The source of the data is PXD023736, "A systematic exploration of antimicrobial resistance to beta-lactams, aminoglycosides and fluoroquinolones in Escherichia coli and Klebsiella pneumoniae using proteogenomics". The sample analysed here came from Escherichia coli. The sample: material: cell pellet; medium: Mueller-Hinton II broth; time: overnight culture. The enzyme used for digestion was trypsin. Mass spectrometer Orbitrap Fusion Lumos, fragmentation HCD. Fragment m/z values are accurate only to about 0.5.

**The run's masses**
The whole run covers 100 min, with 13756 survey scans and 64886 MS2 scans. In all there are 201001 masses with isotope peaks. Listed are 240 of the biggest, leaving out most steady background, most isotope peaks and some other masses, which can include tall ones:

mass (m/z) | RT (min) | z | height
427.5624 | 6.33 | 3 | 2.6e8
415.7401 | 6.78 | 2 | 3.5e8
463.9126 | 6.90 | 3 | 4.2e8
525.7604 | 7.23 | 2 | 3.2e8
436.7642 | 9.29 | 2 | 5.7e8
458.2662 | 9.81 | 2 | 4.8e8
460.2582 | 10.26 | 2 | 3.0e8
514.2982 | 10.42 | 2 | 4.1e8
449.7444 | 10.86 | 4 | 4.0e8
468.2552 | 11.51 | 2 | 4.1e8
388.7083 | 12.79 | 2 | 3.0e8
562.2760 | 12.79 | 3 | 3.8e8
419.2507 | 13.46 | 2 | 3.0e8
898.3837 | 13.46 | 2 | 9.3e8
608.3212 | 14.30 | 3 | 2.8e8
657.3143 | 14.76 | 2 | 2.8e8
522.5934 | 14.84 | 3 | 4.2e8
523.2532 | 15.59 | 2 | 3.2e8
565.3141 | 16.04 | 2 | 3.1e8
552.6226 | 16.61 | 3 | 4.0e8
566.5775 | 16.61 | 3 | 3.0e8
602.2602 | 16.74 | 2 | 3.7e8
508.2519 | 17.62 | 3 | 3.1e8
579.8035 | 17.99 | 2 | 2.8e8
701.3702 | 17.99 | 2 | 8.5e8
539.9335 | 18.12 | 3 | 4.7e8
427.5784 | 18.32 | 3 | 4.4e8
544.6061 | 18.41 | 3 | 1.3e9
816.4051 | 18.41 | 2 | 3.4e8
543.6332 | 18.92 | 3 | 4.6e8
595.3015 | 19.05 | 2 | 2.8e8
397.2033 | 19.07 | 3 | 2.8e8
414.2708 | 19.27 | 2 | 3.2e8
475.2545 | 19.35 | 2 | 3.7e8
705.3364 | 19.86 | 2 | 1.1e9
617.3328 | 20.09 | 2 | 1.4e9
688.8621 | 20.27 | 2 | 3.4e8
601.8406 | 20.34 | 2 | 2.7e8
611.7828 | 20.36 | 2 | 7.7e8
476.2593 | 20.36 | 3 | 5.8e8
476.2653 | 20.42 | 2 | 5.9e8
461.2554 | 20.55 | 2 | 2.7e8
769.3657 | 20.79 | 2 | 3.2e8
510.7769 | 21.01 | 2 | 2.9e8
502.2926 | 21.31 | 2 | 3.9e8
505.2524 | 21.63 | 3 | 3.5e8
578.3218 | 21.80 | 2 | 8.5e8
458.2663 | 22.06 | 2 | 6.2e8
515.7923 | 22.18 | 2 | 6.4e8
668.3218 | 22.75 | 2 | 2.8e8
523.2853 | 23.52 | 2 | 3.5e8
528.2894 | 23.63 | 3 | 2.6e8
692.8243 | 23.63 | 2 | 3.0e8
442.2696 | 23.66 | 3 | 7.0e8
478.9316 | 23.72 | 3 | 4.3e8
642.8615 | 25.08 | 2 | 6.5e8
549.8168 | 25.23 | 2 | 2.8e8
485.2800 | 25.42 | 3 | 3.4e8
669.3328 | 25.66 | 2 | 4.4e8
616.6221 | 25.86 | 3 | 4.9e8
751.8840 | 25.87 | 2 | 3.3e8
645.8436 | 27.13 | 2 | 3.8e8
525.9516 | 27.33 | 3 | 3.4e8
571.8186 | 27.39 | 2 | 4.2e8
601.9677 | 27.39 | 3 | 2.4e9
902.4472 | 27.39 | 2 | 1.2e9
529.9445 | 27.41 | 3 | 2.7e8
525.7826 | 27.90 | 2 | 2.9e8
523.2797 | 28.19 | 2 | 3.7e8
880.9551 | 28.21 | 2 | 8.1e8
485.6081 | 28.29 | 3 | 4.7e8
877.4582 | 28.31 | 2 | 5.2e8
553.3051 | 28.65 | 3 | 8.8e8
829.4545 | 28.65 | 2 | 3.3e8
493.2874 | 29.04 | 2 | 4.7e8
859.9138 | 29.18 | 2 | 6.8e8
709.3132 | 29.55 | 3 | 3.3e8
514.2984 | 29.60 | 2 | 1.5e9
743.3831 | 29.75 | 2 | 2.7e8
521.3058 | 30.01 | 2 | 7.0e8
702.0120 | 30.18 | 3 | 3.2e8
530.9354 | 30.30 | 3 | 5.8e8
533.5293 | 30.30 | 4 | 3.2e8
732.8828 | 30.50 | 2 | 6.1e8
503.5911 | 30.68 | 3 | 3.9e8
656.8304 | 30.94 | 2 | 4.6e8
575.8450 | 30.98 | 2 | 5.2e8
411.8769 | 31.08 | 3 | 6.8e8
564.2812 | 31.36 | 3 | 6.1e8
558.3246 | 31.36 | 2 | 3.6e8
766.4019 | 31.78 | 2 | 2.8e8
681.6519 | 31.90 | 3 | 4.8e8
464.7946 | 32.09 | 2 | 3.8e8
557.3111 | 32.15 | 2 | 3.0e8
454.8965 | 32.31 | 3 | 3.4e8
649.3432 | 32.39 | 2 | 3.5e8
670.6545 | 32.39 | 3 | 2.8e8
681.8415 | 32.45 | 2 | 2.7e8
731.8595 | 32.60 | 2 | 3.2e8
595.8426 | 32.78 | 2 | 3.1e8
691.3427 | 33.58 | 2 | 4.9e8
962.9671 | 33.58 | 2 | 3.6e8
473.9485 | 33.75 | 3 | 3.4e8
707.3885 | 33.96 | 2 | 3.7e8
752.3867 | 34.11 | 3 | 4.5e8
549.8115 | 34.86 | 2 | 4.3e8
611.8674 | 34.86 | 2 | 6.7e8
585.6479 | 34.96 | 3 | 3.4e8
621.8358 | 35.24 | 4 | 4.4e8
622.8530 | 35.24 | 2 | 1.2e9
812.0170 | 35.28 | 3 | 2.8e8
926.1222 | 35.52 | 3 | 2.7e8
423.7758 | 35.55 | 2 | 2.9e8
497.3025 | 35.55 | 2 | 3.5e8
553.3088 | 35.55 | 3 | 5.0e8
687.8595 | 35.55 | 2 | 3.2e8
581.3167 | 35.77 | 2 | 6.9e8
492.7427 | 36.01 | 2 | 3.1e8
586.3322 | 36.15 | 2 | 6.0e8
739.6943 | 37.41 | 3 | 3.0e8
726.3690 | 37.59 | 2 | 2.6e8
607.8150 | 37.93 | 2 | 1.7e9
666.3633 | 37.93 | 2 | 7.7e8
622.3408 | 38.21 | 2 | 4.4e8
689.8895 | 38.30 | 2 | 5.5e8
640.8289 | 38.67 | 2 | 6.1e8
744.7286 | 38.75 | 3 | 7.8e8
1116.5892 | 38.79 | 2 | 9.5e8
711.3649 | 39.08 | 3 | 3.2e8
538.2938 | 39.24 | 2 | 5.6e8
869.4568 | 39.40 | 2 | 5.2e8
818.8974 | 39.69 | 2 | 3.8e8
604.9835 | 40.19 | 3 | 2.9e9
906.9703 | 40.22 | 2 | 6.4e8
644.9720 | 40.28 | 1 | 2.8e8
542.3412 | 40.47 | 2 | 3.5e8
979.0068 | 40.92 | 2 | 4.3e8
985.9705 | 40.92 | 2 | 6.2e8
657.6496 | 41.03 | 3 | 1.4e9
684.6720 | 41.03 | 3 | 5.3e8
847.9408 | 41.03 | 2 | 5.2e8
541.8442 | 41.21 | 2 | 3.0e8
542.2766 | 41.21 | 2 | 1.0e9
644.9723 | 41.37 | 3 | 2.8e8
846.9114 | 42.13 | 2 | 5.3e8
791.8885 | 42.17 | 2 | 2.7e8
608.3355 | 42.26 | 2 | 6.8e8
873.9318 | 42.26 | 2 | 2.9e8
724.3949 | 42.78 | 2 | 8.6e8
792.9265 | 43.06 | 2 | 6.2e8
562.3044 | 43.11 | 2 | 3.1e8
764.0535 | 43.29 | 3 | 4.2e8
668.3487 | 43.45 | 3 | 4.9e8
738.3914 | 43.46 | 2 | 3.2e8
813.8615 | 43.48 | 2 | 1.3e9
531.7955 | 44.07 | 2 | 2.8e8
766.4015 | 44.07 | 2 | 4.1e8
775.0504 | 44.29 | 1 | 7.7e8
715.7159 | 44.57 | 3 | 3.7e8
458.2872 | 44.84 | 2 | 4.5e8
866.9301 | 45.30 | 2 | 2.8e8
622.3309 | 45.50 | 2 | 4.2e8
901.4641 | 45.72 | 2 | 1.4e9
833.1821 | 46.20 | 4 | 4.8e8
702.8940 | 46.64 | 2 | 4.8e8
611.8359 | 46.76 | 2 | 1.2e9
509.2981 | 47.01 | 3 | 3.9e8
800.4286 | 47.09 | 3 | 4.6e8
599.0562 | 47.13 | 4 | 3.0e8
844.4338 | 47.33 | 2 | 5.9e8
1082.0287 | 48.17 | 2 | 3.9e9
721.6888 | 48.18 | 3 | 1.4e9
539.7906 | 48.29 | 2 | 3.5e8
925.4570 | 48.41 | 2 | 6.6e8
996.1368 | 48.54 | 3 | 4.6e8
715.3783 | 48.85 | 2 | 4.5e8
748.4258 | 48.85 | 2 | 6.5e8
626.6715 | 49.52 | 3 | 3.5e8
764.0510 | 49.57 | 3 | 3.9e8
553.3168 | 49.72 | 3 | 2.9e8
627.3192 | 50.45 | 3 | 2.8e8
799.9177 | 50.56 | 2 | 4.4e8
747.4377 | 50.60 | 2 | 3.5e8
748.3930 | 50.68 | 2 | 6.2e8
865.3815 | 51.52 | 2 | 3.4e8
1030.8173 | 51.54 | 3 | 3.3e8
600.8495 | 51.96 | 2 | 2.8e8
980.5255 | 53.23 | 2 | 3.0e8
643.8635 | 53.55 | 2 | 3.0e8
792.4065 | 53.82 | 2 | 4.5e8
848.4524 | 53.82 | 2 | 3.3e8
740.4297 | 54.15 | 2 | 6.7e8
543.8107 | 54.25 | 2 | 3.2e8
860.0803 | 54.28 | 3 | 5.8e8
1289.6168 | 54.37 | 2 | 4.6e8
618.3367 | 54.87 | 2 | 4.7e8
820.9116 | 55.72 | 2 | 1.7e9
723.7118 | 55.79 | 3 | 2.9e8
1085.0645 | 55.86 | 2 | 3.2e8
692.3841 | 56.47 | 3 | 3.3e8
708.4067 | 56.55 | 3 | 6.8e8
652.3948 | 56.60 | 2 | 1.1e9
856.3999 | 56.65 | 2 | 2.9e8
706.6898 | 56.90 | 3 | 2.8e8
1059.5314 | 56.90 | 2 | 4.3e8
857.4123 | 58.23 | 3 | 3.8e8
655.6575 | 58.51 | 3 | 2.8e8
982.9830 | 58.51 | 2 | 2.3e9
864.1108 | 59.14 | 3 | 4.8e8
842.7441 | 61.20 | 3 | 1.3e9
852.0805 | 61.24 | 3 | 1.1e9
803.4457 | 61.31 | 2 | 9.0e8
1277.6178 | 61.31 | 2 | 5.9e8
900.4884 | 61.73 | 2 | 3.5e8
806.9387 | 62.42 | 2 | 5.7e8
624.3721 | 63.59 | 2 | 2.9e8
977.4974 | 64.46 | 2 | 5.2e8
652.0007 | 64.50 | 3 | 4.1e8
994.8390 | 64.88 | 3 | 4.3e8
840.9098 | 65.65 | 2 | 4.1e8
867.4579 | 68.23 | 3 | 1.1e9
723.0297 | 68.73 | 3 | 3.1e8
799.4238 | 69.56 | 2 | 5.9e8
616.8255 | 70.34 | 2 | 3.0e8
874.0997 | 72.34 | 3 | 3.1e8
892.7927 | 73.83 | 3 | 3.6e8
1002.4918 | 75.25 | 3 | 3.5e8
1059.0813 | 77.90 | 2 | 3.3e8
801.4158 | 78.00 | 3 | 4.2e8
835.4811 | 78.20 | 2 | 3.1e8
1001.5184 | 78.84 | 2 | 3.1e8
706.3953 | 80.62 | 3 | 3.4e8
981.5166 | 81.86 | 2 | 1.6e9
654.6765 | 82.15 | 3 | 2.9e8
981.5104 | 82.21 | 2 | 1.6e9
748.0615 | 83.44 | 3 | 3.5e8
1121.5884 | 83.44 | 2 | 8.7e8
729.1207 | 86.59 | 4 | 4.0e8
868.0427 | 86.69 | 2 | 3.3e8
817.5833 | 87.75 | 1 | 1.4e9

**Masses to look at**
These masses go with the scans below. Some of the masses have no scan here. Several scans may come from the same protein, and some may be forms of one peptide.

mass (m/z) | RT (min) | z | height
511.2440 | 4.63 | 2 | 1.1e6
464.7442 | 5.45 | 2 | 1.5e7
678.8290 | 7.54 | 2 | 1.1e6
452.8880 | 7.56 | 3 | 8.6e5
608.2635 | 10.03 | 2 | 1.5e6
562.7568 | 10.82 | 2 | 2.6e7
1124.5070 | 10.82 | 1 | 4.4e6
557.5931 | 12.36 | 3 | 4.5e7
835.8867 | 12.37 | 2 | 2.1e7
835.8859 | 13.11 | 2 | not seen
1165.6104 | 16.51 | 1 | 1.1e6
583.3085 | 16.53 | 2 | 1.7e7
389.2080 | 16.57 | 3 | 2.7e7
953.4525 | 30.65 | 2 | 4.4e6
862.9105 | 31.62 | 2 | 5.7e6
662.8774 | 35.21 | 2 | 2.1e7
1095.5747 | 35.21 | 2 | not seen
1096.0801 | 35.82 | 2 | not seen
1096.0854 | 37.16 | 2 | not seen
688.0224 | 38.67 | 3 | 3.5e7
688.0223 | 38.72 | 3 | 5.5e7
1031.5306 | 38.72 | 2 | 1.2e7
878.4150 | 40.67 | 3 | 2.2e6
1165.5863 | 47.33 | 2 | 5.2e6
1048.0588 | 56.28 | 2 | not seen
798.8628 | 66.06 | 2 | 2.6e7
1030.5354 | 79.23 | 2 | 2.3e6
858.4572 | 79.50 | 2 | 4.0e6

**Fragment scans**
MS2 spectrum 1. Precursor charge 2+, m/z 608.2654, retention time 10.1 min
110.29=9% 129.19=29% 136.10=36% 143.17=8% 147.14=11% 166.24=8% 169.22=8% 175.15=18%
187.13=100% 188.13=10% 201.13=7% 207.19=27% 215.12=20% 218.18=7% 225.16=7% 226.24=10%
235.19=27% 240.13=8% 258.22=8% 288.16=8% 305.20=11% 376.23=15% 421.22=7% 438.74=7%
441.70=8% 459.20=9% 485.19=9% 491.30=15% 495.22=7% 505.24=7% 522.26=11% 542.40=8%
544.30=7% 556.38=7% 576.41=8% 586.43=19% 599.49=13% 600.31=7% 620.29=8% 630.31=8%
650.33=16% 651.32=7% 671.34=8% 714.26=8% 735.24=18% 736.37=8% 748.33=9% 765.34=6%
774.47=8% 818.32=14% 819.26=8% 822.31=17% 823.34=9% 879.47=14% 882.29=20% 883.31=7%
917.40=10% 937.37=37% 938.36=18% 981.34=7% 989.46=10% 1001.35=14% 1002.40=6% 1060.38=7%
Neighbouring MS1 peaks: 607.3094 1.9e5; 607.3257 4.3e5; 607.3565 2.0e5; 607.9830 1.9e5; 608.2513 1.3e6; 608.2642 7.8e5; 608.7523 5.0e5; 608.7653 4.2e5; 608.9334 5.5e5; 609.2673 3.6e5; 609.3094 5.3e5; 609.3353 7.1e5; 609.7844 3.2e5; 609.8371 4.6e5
Possible peptides:
1. YAVM[Oxidation]DDEASAK (99%)
Source protein: 1-deoxy-D-xylulose 5-phosphate reductoisomerase (dxr, Q8X8Y1)
Fragment assignments: 147.14 [y1], 218.18 [y2], 305.20 [y3], 376.23 [y4], 505.24 [y5], 620.29 [y6], 735.24 [y7], 882.29 [y8], 441.70 [y8^2+], 491.30 [y9^2+], 235.19 [b2], 129.19 [y1-18], 201.13 [y2-17], 288.16 [y3-17], 822.31 [b7-18], 207.19 [a2], 599.49 [prec-18^2+], 736.37 [y7 M+1], 823.34 [b7-18 M+1], 883.31 [y8 M+1]

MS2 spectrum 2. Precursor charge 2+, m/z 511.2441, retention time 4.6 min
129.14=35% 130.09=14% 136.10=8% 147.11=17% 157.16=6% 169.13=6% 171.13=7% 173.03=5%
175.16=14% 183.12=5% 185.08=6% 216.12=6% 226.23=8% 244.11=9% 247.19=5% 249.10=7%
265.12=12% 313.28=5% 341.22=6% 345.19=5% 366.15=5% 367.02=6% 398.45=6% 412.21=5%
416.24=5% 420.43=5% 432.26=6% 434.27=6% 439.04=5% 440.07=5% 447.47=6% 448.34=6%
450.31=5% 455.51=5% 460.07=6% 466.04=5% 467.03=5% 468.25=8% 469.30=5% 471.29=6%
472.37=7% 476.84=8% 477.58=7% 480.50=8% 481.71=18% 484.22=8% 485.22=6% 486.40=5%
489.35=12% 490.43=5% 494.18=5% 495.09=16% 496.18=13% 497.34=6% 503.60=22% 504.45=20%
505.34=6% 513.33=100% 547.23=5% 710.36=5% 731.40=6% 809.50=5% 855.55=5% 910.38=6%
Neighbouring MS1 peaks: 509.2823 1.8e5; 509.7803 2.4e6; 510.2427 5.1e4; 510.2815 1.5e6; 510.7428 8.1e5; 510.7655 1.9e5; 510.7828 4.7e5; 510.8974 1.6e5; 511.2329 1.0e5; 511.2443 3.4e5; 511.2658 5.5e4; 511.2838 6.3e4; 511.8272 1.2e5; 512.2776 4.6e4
Possible peptides: no reliable match

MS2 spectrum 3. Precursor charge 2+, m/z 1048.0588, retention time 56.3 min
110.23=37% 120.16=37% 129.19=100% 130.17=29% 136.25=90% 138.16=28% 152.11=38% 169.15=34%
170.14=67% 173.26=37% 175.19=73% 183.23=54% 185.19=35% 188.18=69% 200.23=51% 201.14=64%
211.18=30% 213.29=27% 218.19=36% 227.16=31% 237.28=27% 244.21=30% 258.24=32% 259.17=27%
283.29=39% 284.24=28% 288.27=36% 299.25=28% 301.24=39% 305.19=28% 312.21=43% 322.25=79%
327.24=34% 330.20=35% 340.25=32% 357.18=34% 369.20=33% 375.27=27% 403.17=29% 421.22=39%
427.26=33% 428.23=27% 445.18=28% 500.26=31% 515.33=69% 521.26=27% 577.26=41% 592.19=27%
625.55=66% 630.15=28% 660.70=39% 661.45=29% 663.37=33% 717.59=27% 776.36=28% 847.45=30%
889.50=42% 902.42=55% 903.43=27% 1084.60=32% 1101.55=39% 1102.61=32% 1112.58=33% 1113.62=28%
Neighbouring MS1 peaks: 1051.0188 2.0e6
Possible peptides:
1. AKTVYSTENPDLLVLEFR (90%)
Source protein: Phosphoribosylaminoimidazole-succinocarboxamide synthase (purC, P0A7D9)
Fragment assignments: 175.19 [y1], 322.25 [y2], 663.37 [y5], 776.36 [y6], 889.50 [y7], 1101.55 [y9], 200.23 [b2], 301.24 [b3], 305.19 [y2-17], 120.16 [Imm-F], 136.25 [Imm-Y], 1102.61 [y9 M+1]

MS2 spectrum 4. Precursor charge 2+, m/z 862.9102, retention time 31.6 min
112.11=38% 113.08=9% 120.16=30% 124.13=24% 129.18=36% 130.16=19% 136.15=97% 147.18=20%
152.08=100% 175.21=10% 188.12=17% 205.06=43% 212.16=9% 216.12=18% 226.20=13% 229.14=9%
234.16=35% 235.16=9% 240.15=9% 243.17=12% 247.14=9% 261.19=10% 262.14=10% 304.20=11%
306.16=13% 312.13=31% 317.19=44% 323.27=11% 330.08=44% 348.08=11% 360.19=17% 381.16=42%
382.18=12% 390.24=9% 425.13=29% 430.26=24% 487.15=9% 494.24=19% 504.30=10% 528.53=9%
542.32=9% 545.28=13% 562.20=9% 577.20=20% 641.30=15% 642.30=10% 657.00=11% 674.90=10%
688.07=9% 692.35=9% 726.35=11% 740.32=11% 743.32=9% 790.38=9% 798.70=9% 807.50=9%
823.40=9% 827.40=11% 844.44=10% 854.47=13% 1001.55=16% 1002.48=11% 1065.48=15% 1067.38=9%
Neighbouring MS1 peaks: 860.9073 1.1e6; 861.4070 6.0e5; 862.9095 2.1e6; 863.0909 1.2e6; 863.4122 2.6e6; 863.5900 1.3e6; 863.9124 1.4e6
Possible peptides:
1. GM[Oxidation]VNNKFNYFIM[Oxidation]SK (99%)
Source protein: Phosphoribosylaminoimidazole-succinocarboxamide synthase (purC, P0A7D9)
Fragment assignments: 147.18 [y1], 234.16 [y2], 381.16 [y3], 494.24 [y4], 641.30 [y5], 1065.48 [y8], 205.06 [b2], 304.20 [b3], 807.50 [b7], 129.18 [y1-18], 216.12 [y2-18], 790.38 [b7-17], 1067.38 [b9-17], 390.24 [a4], 504.30 [a5], 120.16 [Imm-F], 136.15 [Imm-Y], 382.18 [y3 M+1]

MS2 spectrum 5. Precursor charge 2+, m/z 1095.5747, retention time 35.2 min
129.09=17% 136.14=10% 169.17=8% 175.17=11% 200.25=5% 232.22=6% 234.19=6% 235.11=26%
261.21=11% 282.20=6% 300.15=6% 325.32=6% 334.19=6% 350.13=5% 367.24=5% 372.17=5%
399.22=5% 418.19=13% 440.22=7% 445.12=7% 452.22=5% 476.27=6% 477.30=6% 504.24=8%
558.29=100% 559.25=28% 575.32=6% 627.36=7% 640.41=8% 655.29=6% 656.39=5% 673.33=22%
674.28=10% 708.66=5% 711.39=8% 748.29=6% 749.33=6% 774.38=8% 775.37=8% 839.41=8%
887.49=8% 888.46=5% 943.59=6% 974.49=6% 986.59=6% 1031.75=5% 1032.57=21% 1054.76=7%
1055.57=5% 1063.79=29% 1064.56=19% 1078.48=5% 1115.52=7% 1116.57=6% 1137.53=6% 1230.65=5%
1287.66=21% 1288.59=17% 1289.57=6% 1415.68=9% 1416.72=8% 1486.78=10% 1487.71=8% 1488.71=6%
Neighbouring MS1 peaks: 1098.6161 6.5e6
Possible peptides:
1. KLM[Oxidation]DSIAKGDEVLTN[Deamidated]GGLVGR (90%)
Source protein: Sec translocon accessory complex subunit YajC (yajC, P0ADZ9)
Fragment assignments: 175.17 [y1], 232.22 [y2], 558.29 [y6], 673.33 [y7], 774.38 [y8], 887.49 [y9], 986.59 [y10], 1115.52 [y11], 1230.65 [y12], 1287.66 [y13], 1415.68 [y14], 1486.78 [y15], 1031.75 [y20^2+], 504.24 [b4], 775.37 [b7], 655.29 [y7-18], 372.17 [b3-17], 943.59 [b9-17], 476.27 [a4], 559.25 [y6 M+1], 674.28 [y7 M+1], 888.46 [y9 M+1], 1116.57 [y11 M+1], 1288.59 [y13 M+1], 1487.71 [y15 M+1]

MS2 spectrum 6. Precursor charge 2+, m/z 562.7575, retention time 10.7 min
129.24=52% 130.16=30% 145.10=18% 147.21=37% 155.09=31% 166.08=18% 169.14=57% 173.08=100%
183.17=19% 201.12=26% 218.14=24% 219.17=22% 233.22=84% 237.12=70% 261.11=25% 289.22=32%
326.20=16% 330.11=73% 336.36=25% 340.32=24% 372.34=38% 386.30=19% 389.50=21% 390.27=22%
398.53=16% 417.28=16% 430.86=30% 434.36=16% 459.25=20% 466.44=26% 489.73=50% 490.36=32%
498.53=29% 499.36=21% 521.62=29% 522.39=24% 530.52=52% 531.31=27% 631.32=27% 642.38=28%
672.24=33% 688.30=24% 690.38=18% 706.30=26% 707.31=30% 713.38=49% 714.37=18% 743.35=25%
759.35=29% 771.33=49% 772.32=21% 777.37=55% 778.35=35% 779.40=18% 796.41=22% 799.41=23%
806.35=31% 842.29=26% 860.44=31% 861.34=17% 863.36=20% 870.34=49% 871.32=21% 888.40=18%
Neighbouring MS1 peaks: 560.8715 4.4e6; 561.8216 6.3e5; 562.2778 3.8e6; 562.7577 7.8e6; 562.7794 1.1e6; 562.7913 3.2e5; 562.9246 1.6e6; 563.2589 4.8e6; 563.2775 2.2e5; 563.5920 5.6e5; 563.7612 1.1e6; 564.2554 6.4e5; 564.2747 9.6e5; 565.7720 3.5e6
Possible peptides:
1. EAM[Oxidation]ADRVVM[Oxidation]A (99%)
Source protein: Ribosome modulation factor (rmf, P0AFW3)
Fragment assignments: 237.12 [y2], 706.30 [y6], 777.37 [y7], 389.50 [y7^2+], 498.53 [y9^2+], 201.12 [b2], 690.38 [b6], 888.40 [b8], 417.28 [y4-18], 688.30 [y6-18], 759.35 [y7-18], 183.17 [b2-18], 330.11 [b3-18], 672.24 [b6-18], 771.33 [b7-18], 173.08 [a2], 778.35 [y7 M+1]

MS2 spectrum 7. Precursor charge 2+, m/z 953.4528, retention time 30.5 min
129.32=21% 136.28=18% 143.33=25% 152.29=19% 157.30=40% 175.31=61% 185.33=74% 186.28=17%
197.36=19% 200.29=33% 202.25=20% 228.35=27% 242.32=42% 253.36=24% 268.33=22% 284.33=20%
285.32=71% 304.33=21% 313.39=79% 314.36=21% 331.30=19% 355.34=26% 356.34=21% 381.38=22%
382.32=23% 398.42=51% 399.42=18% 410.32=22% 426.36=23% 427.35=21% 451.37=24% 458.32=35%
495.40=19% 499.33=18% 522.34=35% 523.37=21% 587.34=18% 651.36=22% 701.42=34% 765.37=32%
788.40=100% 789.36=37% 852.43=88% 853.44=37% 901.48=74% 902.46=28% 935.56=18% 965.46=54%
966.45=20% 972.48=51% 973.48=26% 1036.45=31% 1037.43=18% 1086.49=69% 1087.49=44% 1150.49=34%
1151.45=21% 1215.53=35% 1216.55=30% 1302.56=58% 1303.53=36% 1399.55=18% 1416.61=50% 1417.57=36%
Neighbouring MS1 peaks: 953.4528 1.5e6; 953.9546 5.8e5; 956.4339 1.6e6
Possible peptides:
1. LAAGLNSENALSNEAM[Oxidation]ER (99%)
Source protein: Guanosine-5'-triphosphate,3'-diphosphate pyrophosphatase (gppA, Q8XAT5)
Fragment assignments: 175.31 [y1], 304.33 [y2], 451.37 [y3], 522.34 [y4], 651.36 [y5], 765.37 [y6], 852.43 [y7], 965.46 [y8], 1036.45 [y9], 1150.49 [y10], 185.33 [b2], 313.39 [b4], 426.36 [b5], 228.35 [a3], 285.32 [a4], 157.30 [a2 or y1-18], 853.44 [y7 M+1], 966.45 [y8 M+1], 1037.43 [y9 M+1], 1151.45 [y10 M+1]

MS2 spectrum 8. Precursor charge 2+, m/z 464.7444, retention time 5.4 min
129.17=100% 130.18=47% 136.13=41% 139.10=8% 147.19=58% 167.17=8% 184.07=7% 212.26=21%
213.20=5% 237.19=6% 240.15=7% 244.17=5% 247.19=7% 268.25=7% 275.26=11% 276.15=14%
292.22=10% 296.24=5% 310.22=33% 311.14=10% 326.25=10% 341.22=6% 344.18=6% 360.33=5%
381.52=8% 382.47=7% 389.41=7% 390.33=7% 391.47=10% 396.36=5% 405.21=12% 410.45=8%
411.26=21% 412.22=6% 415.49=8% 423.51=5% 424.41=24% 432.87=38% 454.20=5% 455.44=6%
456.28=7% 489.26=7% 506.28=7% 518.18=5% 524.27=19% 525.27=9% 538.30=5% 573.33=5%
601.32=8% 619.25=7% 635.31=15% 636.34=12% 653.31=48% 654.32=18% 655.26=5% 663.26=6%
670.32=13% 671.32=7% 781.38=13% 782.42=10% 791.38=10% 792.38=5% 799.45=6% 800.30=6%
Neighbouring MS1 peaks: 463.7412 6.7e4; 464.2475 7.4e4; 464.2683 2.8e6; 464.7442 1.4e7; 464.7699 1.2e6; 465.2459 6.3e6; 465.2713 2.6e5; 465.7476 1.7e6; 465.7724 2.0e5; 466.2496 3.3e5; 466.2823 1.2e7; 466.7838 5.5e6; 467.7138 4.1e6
Possible peptides:
1. M[Oxidation]KELTYK (99%)
Source protein: Phosphoribosylaminoimidazole-succinocarboxamide synthase (purC, P0A7D9)
Fragment assignments: 147.19 [y1], 310.22 [y2], 411.26 [y3], 524.27 [y4], 653.31 [y5], 781.38 [y6], 391.47 [y6^2+], 276.15 [b2], 405.21 [b3], 619.25 [b5], 782.42 [b6], 129.17 [y1-18], 292.22 [y2-18], 506.28 [y4-18], 601.32 [b5-18], 136.13 [Imm-Y], 412.22 [y3 M+1], 654.32 [y5 M+1]

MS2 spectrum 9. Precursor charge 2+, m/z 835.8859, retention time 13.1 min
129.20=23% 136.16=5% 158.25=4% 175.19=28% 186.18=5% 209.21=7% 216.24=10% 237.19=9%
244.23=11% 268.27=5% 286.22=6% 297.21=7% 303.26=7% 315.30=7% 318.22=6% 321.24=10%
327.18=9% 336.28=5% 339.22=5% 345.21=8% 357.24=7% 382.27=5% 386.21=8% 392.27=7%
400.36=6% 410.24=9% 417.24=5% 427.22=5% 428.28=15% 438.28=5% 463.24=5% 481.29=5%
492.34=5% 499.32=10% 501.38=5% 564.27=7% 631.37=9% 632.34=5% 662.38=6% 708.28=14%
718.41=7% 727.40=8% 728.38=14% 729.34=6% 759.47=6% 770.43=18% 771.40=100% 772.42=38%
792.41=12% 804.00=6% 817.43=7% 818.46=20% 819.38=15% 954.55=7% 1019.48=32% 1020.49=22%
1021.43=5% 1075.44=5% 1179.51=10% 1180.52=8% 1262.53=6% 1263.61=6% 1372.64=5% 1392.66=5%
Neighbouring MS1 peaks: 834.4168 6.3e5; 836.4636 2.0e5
Possible peptides:
1. SKEM[Oxidation]C[Carbamidomethyl]PYQTLNQR (99%)
Source protein: Ribosome modulation factor (rmf, P0AFW3)
Fragment assignments: 175.19 [y1], 303.26 [y2], 417.24 [y3], 631.37 [y5], 759.47 [y6], 1019.48 [y8], 1179.51 [y9], 728.38 [y11^2+], 792.41 [y12^2+], 216.24 [b2], 345.21 [b3], 492.34 [b4], 158.25 [y1-17], 286.22 [y2-17], 400.36 [y3-17], 327.18 [b3-18], 136.16 [Imm-Y], 632.34 [y5 M+1], 1020.49 [y8 M+1], 1180.52 [y9 M+1]

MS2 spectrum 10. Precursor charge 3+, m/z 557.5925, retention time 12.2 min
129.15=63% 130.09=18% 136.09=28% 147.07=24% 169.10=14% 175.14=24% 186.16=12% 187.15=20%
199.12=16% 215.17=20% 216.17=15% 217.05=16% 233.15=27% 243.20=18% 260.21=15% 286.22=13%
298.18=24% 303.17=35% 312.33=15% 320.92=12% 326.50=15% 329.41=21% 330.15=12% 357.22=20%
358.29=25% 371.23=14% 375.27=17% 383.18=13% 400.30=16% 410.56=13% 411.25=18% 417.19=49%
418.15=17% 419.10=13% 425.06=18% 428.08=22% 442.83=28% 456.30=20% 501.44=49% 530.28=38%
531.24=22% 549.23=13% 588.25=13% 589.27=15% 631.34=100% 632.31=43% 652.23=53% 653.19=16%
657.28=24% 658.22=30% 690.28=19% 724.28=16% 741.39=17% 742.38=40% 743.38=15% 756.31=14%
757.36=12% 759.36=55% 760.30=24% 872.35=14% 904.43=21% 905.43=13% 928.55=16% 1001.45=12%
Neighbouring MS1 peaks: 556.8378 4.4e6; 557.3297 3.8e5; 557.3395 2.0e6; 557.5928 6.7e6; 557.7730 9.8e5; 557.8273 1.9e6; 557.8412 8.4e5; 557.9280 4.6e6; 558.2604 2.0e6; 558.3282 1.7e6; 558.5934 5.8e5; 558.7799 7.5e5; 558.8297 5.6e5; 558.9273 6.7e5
Same neutral mass as scan 9, in a different charge state. Shared peaks include scan 9's y1, y2, y3, y5 and y6.
Possible peptides:
1. SKEM[Oxidation]C[Carbamidomethyl]PYQTLNQR (99%)
Source protein: Ribosome modulation factor (rmf, P0AFW3)
Fragment assignments: 175.14 [y1], 303.17 [y2], 417.19 [y3], 530.28 [y4], 631.34 [y5], 759.36 [y6], 652.23 [b5], 375.27 [b6^2+], 501.44 [y8-18^2+], 199.12 [b2-17], 136.09 [Imm-Y], 418.15 [y3 M+1], 632.31 [y5 M+1], 653.19 [b5 M+1], 760.30 [y6 M+1]

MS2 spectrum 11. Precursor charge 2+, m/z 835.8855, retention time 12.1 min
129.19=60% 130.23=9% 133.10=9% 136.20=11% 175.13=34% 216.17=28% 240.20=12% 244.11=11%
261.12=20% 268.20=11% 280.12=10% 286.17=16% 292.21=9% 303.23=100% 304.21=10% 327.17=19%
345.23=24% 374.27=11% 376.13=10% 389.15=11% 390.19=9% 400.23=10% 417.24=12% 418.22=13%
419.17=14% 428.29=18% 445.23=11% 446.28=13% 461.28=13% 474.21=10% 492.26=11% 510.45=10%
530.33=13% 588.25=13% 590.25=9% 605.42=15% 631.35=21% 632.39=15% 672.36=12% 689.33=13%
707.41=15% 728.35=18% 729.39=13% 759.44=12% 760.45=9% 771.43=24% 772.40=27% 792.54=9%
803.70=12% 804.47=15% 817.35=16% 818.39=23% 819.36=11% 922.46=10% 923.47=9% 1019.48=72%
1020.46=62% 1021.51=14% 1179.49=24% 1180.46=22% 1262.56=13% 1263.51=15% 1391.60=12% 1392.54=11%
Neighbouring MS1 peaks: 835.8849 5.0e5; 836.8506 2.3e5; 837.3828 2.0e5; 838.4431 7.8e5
The same neutral mass as scan 10, in a different charge state and at about the same time. Recurring here: that scan's y1, y2, y3, y4, y5 and y6.
Possible peptides:
1. SKEM[Oxidation]C[Carbamidomethyl]PYQTLNQR (99%)
Source protein: Ribosome modulation factor (rmf, P0AFW3)
Fragment assignments: 175.13 [y1], 303.23 [y2], 417.24 [y3], 530.33 [y4], 631.35 [y5], 759.44 [y6], 922.46 [y7], 1019.48 [y8], 510.45 [y8^2+], 1179.49 [y9], 590.25 [y9^2+], 728.35 [y11^2+], 792.54 [y12^2+], 216.17 [b2], 345.23 [b3], 492.26 [b4], 286.17 [y2-17], 400.23 [y3-17], 327.17 [b3-18], 474.21 [b4-18], 136.20 [Imm-Y], 1180.46 [y9 M+1]

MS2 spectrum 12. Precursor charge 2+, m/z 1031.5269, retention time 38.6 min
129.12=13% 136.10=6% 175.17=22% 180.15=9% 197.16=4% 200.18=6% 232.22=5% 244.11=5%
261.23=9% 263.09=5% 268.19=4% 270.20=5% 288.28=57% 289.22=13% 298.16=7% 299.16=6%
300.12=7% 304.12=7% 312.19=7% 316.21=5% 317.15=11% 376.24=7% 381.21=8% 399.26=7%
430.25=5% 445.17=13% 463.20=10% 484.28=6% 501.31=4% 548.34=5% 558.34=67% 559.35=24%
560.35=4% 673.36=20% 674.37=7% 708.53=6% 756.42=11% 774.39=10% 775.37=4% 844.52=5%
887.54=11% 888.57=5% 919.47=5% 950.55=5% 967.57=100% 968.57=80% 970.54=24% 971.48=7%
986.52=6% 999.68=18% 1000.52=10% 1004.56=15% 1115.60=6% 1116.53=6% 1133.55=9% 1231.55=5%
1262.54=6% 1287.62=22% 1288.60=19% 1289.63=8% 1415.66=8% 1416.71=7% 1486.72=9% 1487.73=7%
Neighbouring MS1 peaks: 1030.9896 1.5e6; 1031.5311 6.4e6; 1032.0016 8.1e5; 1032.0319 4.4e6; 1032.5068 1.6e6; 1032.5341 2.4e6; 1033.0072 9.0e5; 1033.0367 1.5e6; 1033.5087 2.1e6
Relative to scan 5, the neutral mass is about 128.10 Da lighter. Recurring here: scan 5's y6, y7, y8, y9, y10, y11, y13 and y14. Moved by the same mass: scan 5's b4 to 376.24 (b3 here).
Possible peptides:
1. LM[Oxidation]DSIAKGDEVLTN[Deamidated]GGLVGR (98%)
Source protein: Sec translocon accessory complex subunit YajC (yajC, P0ADZ9)
Fragment assignments: 175.17 [y1], 232.22 [y2], 501.31 [y5], 558.34 [y6], 673.36 [y7], 774.39 [y8], 887.54 [y9], 986.52 [y10], 1115.60 [y11], 1287.62 [y13], 1415.66 [y14], 708.53 [y14^2+], 261.23 [b2], 376.24 [b3], 463.20 [b4], 775.37 [b7], 484.28 [y5-17], 756.42 [y8-18], 244.11 [b2-17], 445.17 [b4-18], 548.34 [a5], 919.47 [a9], 1486.72 [y15 or b14-18], 559.35 [y6 M+1], 674.37 [y7 M+1], 888.57 [y9 M+1], 1416.71 [y14 M+1]

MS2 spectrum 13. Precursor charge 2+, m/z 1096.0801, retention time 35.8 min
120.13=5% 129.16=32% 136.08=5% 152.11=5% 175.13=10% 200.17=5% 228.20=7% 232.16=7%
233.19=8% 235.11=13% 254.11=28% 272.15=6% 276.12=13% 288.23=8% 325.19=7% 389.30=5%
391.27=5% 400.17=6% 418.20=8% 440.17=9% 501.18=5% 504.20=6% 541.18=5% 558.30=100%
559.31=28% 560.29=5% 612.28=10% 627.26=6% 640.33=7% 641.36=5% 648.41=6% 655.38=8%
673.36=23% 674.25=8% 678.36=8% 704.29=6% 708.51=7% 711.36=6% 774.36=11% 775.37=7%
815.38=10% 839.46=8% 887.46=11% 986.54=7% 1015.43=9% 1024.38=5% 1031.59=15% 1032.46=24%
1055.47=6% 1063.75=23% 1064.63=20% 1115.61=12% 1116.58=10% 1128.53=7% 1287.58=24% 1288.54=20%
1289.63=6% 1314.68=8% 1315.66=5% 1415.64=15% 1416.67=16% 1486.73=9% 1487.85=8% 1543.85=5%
Possible peptides:
1. KLM[Oxidation]DSIAKGDEVLTN[Deamidated]GGLVGR via the M+1 peak (80%)
Source protein: Sec translocon accessory complex subunit YajC (yajC, P0ADZ9), if the peptide is right
Fragment assignments: 175.13 [y1], 232.16 [y2], 501.18 [y5], 558.30 [y6], 673.36 [y7], 774.36 [y8], 887.46 [y9], 986.54 [y10], 1115.61 [y11], 1287.58 [y13], 1415.64 [y14], 708.51 [y14^2+], 1486.73 [y15], 1031.59 [y20^2+], 389.30 [b3], 504.20 [b4], 704.29 [b6], 775.37 [b7], 1416.67 [b13], 541.18 [y6-17], 655.38 [y7-18], 559.31 [y6 M+1], 674.25 [y7 M+1], 1116.58 [y11 M+1], 1288.54 [y13 M+1], 1487.85 [y15 M+1]

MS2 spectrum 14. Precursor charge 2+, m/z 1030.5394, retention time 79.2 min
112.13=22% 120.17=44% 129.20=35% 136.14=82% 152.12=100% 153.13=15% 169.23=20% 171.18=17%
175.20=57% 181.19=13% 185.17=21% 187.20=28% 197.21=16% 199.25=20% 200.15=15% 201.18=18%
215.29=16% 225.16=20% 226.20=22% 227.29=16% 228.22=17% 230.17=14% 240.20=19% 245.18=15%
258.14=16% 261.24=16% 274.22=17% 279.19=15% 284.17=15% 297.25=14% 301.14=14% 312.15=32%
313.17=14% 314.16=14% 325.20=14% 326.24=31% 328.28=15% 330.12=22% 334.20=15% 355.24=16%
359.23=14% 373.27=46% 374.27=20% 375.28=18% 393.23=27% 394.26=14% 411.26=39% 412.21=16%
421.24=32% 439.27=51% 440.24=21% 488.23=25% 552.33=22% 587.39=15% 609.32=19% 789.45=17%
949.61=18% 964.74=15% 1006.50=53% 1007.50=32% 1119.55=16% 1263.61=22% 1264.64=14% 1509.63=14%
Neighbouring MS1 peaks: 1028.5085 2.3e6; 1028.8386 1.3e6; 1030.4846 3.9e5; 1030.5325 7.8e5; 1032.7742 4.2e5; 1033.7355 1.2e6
Possible peptides:
1. [Gln->pyro-Glu]-QLTILGSTGSIGC[Carbamidomethyl]STLDVVR (99%)
Source protein: 1-deoxy-D-xylulose 5-phosphate reductoisomerase (dxr, Q8X8Y1)
Fragment assignments: 175.20 [y1], 274.22 [y2], 373.27 [y3], 488.23 [y4], 789.45 [y7], 949.61 [y8], 1006.50 [y9], 1119.55 [y10], 1263.61 [y12], 112.13 [b1], 225.16 [b2], 326.24 [b3], 439.27 [b4], 552.33 [b5], 609.32 [b6], 355.24 [y3-18], 421.24 [b4-18], 197.21 [a2], 411.26 [a4], 440.24 [b4 M+1], 1007.50 [y9 M+1], 1264.64 [y12 M+1]

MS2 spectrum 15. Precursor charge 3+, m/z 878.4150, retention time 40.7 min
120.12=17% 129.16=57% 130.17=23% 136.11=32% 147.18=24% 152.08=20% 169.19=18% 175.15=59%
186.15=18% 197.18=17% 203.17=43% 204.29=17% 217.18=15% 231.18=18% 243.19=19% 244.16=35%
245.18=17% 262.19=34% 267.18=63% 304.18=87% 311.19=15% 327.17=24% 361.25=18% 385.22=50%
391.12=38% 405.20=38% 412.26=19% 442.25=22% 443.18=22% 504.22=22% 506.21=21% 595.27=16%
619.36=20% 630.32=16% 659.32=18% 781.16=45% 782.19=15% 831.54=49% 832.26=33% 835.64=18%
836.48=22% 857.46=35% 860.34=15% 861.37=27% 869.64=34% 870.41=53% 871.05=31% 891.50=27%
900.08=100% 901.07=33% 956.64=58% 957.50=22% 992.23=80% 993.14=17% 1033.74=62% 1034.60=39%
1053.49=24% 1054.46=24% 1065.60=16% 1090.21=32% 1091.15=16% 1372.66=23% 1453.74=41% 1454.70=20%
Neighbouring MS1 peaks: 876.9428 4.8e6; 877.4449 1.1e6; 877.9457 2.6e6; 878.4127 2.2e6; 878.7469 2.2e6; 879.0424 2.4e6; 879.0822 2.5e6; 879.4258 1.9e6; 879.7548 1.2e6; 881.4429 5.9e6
Possible peptides:
1. M[Oxidation]NELM[Oxidation]ALHTGQSLEQIERDTER (99%)
Source protein: ATP-dependent Clp protease proteolytic subunit (clpP, P0A6G9)
Fragment assignments: 175.15 [y1], 304.18 [y2], 405.20 [y3], 203.17 [y3^2+], 781.16 [y13^2+], 831.54 [y14^2+], 900.08 [y15^2+], 956.64 [y16^2+], 992.23 [y17^2+], 1065.60 [y18^2+], 262.19 [b2], 391.12 [b3], 504.22 [b4], 659.32 [y5-17], 120.12 [a1]

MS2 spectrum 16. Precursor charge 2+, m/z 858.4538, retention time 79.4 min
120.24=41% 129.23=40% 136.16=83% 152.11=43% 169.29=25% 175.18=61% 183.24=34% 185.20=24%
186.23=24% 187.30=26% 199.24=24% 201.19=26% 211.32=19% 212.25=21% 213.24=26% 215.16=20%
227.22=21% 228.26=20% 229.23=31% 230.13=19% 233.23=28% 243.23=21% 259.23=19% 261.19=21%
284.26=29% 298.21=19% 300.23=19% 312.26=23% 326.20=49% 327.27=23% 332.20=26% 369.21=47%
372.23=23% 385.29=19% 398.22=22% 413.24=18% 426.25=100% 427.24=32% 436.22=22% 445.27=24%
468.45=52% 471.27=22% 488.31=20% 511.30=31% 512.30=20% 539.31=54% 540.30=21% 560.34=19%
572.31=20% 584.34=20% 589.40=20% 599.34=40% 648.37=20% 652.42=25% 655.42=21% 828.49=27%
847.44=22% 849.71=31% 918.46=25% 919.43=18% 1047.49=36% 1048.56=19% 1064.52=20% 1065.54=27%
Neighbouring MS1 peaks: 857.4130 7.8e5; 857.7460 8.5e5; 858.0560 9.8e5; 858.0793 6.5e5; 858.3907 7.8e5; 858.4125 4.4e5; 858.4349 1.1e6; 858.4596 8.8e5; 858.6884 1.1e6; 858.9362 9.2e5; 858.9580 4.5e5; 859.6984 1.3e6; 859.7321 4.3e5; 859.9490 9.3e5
Possible peptides:
1. [Gln->pyro-Glu]-QSLGGLIEAYEAVARR (99%)
Source protein: Phosphoribosylaminoimidazole-succinocarboxamide synthase (purC, P0A7D9)
Fragment assignments: 175.18 [y1], 572.31 [y5], 468.45 [y8^2+], 1064.52 [y9], 589.40 [y10^2+], 199.24 [b2], 312.26 [b3], 369.21 [b4], 426.25 [b5], 539.31 [b6], 652.42 [b7], 385.29 [y3-17], 847.44 [y7-17], 284.26 [a3], 398.22 [a5], 511.30 [a6], 849.71 [prec-18^2+], 136.16 [Imm-Y], 427.24 [b5 M+1], 540.30 [b6 M+1]

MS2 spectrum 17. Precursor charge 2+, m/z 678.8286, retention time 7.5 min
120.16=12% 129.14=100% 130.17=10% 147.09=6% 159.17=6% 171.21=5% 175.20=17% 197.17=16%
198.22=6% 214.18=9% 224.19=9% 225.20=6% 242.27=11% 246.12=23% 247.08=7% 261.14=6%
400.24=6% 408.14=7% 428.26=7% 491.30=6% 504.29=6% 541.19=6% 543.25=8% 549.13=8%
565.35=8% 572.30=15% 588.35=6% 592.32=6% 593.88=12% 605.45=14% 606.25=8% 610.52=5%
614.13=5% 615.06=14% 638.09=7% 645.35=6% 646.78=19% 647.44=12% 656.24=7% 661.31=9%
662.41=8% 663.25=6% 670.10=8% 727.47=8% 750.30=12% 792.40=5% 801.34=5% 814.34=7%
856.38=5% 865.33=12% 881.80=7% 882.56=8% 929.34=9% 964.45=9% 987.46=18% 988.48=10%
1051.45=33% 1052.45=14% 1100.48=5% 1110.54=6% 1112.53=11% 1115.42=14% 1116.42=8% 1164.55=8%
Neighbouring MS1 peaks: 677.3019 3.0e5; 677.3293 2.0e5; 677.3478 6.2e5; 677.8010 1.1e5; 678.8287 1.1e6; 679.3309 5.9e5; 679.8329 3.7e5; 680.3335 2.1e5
Possible peptides:
1. KISVDSATM[Oxidation]M[Oxidation]NK (99%)
Source protein: 1-deoxy-D-xylulose 5-phosphate reductoisomerase (dxr, Q8X8Y1)
Fragment assignments: 147.09 [y1], 261.14 [y2], 408.14 [y3], 656.24 [y5], 727.47 [y6], 814.34 [y7], 929.34 [y8], 1115.42 [y10], 615.06 [y11^2+], 242.27 [b2], 428.26 [b4], 543.25 [b5], 129.14 [y1-18], 224.19 [b2-18], 214.18 [a2], 400.24 [a4], 670.10 [prec-18^2+], 1116.42 [y10 M+1]

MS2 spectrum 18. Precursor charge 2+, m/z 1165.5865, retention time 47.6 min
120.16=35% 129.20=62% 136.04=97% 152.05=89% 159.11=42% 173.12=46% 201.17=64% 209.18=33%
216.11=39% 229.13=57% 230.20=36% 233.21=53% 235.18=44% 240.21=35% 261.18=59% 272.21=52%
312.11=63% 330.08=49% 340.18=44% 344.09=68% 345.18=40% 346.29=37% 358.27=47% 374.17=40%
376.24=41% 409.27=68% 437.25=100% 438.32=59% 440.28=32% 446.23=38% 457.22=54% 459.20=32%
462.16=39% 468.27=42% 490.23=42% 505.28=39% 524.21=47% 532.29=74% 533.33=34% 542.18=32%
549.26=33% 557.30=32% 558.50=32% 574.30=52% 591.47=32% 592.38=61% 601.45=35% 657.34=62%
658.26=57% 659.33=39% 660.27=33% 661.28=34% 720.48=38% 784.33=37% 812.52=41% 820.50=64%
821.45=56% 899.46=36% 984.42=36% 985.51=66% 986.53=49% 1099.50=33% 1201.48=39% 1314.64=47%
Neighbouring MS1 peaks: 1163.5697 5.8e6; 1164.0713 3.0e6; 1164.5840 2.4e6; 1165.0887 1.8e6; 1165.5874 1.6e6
Possible peptides: no peptide assigned

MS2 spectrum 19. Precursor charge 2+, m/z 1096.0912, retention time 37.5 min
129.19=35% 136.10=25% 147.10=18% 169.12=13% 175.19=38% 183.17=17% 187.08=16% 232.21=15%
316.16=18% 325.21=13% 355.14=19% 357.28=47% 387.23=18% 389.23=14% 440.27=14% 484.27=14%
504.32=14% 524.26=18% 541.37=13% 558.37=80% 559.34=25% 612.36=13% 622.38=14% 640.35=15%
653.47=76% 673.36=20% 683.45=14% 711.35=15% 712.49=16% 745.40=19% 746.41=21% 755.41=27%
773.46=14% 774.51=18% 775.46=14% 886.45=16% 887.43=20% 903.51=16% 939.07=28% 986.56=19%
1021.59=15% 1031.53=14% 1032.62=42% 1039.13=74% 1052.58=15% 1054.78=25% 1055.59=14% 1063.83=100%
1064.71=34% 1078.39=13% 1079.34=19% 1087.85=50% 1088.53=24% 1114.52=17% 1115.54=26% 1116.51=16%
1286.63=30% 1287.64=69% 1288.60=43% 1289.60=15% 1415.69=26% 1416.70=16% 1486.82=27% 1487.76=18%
Possible peptides:
1. KLM[Oxidation]DSIAKGDEVLTN[Deamidated]GGLVGR via the M+1 peak (90%)
Source protein: Sec translocon accessory complex subunit YajC (yajC, P0ADZ9)
Fragment assignments: 175.19 [y1], 232.21 [y2], 558.37 [y6], 673.36 [y7], 774.51 [y8], 887.43 [y9], 986.56 [y10], 1115.54 [y11], 1287.64 [y13], 1415.69 [y14], 1486.82 [y15], 1031.53 [y20^2+], 389.23 [b3], 504.32 [b4], 903.51 [b8], 484.27 [y5-17], 541.37 [y6-17], 886.45 [b8-17], 1286.63 [b12-17], 559.34 [y6 M+1], 1116.51 [y11 M+1], 1288.60 [y13 M+1], 1487.76 [y15 M+1]

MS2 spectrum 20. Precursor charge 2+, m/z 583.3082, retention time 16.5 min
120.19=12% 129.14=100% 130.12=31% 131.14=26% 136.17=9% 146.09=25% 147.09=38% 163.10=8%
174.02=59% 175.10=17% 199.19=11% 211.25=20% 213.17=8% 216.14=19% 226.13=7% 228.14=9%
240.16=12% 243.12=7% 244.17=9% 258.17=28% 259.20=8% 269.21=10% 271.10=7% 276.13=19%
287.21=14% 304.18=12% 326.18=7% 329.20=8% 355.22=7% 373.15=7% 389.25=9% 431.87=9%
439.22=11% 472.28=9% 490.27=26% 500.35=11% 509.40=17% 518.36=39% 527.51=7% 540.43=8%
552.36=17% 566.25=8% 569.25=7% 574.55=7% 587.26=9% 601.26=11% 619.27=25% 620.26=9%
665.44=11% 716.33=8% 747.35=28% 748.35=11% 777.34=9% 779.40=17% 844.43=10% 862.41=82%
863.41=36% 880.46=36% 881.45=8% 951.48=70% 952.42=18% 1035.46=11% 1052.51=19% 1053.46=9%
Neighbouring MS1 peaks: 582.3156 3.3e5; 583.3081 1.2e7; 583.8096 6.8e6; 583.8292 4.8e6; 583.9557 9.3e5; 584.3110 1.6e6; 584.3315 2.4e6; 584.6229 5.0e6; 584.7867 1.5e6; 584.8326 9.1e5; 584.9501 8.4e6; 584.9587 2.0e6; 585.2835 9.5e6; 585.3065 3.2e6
Possible peptides:
1. LW[Trp->Kynurenin]DKETLEK (90%)
Source protein: Phosphoribosylaminoimidazole-succinocarboxamide synthase (purC, P0A7D9)
Fragment assignments: 147.09 [y1], 389.25 [y3], 490.27 [y4], 619.27 [y5], 747.35 [y6], 862.41 [y7], 431.87 [y7^2+], 1052.51 [y8], 304.18 [b2], 777.34 [b6], 129.14 [y1-18], 472.28 [y4-18], 601.26 [y5-18], 844.43 [y7-18], 1035.46 [y8-17], 276.13 [y2 or a2], 620.26 [y5 M+1], 748.35 [y6 M+1], 863.41 [y7 M+1], 1053.46 [y8 M+1]

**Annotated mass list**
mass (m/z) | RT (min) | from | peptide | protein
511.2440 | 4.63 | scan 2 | unassigned | -
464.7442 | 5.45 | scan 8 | M[Oxidation]KELTYK | purC
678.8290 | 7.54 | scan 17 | KISVDSATM[Oxidation]M[Oxidation]NK | dxr
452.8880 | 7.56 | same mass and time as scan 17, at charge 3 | KISVDSATM[Oxidation]M[Oxidation]NK | dxr
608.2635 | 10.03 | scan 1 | YAVM[Oxidation]DDEASAK | dxr
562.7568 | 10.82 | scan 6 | EAM[Oxidation]ADRVVM[Oxidation]A | rmf
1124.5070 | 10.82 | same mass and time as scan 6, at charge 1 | EAM[Oxidation]ADRVVM[Oxidation]A | rmf
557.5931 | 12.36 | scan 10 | SKEM[Oxidation]C[Carbamidomethyl]PYQTLNQR | rmf
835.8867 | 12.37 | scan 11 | SKEM[Oxidation]C[Carbamidomethyl]PYQTLNQR | rmf
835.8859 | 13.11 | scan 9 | SKEM[Oxidation]C[Carbamidomethyl]PYQTLNQR | rmf
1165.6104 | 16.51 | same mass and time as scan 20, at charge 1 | LW[Trp->Kynurenin]DKETLEK | purC
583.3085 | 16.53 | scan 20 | LW[Trp->Kynurenin]DKETLEK | purC
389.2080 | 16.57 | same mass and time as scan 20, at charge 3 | LW[Trp->Kynurenin]DKETLEK | purC
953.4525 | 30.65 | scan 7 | LAAGLNSENALSNEAM[Oxidation]ER | gppA
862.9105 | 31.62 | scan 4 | GM[Oxidation]VNNKFNYFIM[Oxidation]SK | purC
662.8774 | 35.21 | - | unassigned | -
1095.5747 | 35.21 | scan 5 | KLM[Oxidation]DSIAKGDEVLTN[Deamidated]GGLVGR | yajC
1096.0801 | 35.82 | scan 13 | KLM[Oxidation]DSIAKGDEVLTN[Deamidated]GGLVGR via the M+1 peak (uncertain) | yajC, if the peptide is right
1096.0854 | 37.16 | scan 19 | KLM[Oxidation]DSIAKGDEVLTN[Deamidated]GGLVGR via the M+1 peak | yajC
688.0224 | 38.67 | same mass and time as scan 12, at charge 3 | LM[Oxidation]DSIAKGDEVLTN[Deamidated]GGLVGR | yajC
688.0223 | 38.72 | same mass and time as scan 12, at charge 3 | LM[Oxidation]DSIAKGDEVLTN[Deamidated]GGLVGR | yajC
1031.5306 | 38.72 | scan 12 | LM[Oxidation]DSIAKGDEVLTN[Deamidated]GGLVGR | yajC
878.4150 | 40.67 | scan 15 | M[Oxidation]NELM[Oxidation]ALHTGQSLEQIERDTER | clpP
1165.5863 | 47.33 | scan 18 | unassigned | -
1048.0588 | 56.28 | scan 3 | AKTVYSTENPDLLVLEFR | purC
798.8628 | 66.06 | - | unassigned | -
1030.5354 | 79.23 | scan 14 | [Gln->pyro-Glu]-QLTILGSTGSIGC[Carbamidomethyl]STLDVVR | dxr
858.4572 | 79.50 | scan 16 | [Gln->pyro-Glu]-QSLGGLIEAYEAVARR | purC

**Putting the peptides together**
- Scans 1, 14 and 17: 3 peptides of 1-deoxy-D-xylulose 5-phosphate reductoisomerase (dxr, Q8X8Y1). These scans cover residues 3-22, 53-63 and 217-228 of its 398 residues.
- Scans 3, 4, 8, 16 and 20: 5 peptides of Phosphoribosylaminoimidazole-succinocarboxamide synthase (purC, P0A7D9). These scans cover residues 12-29, 47-60, 151-157, 200-208 and 216-231 of its 237 residues.
- Scans 5, 12 and 19: 2 peptides of Sec translocon accessory complex subunit YajC (yajC, P0ADZ9). These scans cover residues 51-71 of its 110 residues. Scan 13 may belong here too.
- Scans 6, 9, 10 and 11: 2 peptides of Ribosome modulation factor (rmf, P0AFW3). These scans cover residues 25-37 and 46-55 of its 55 residues.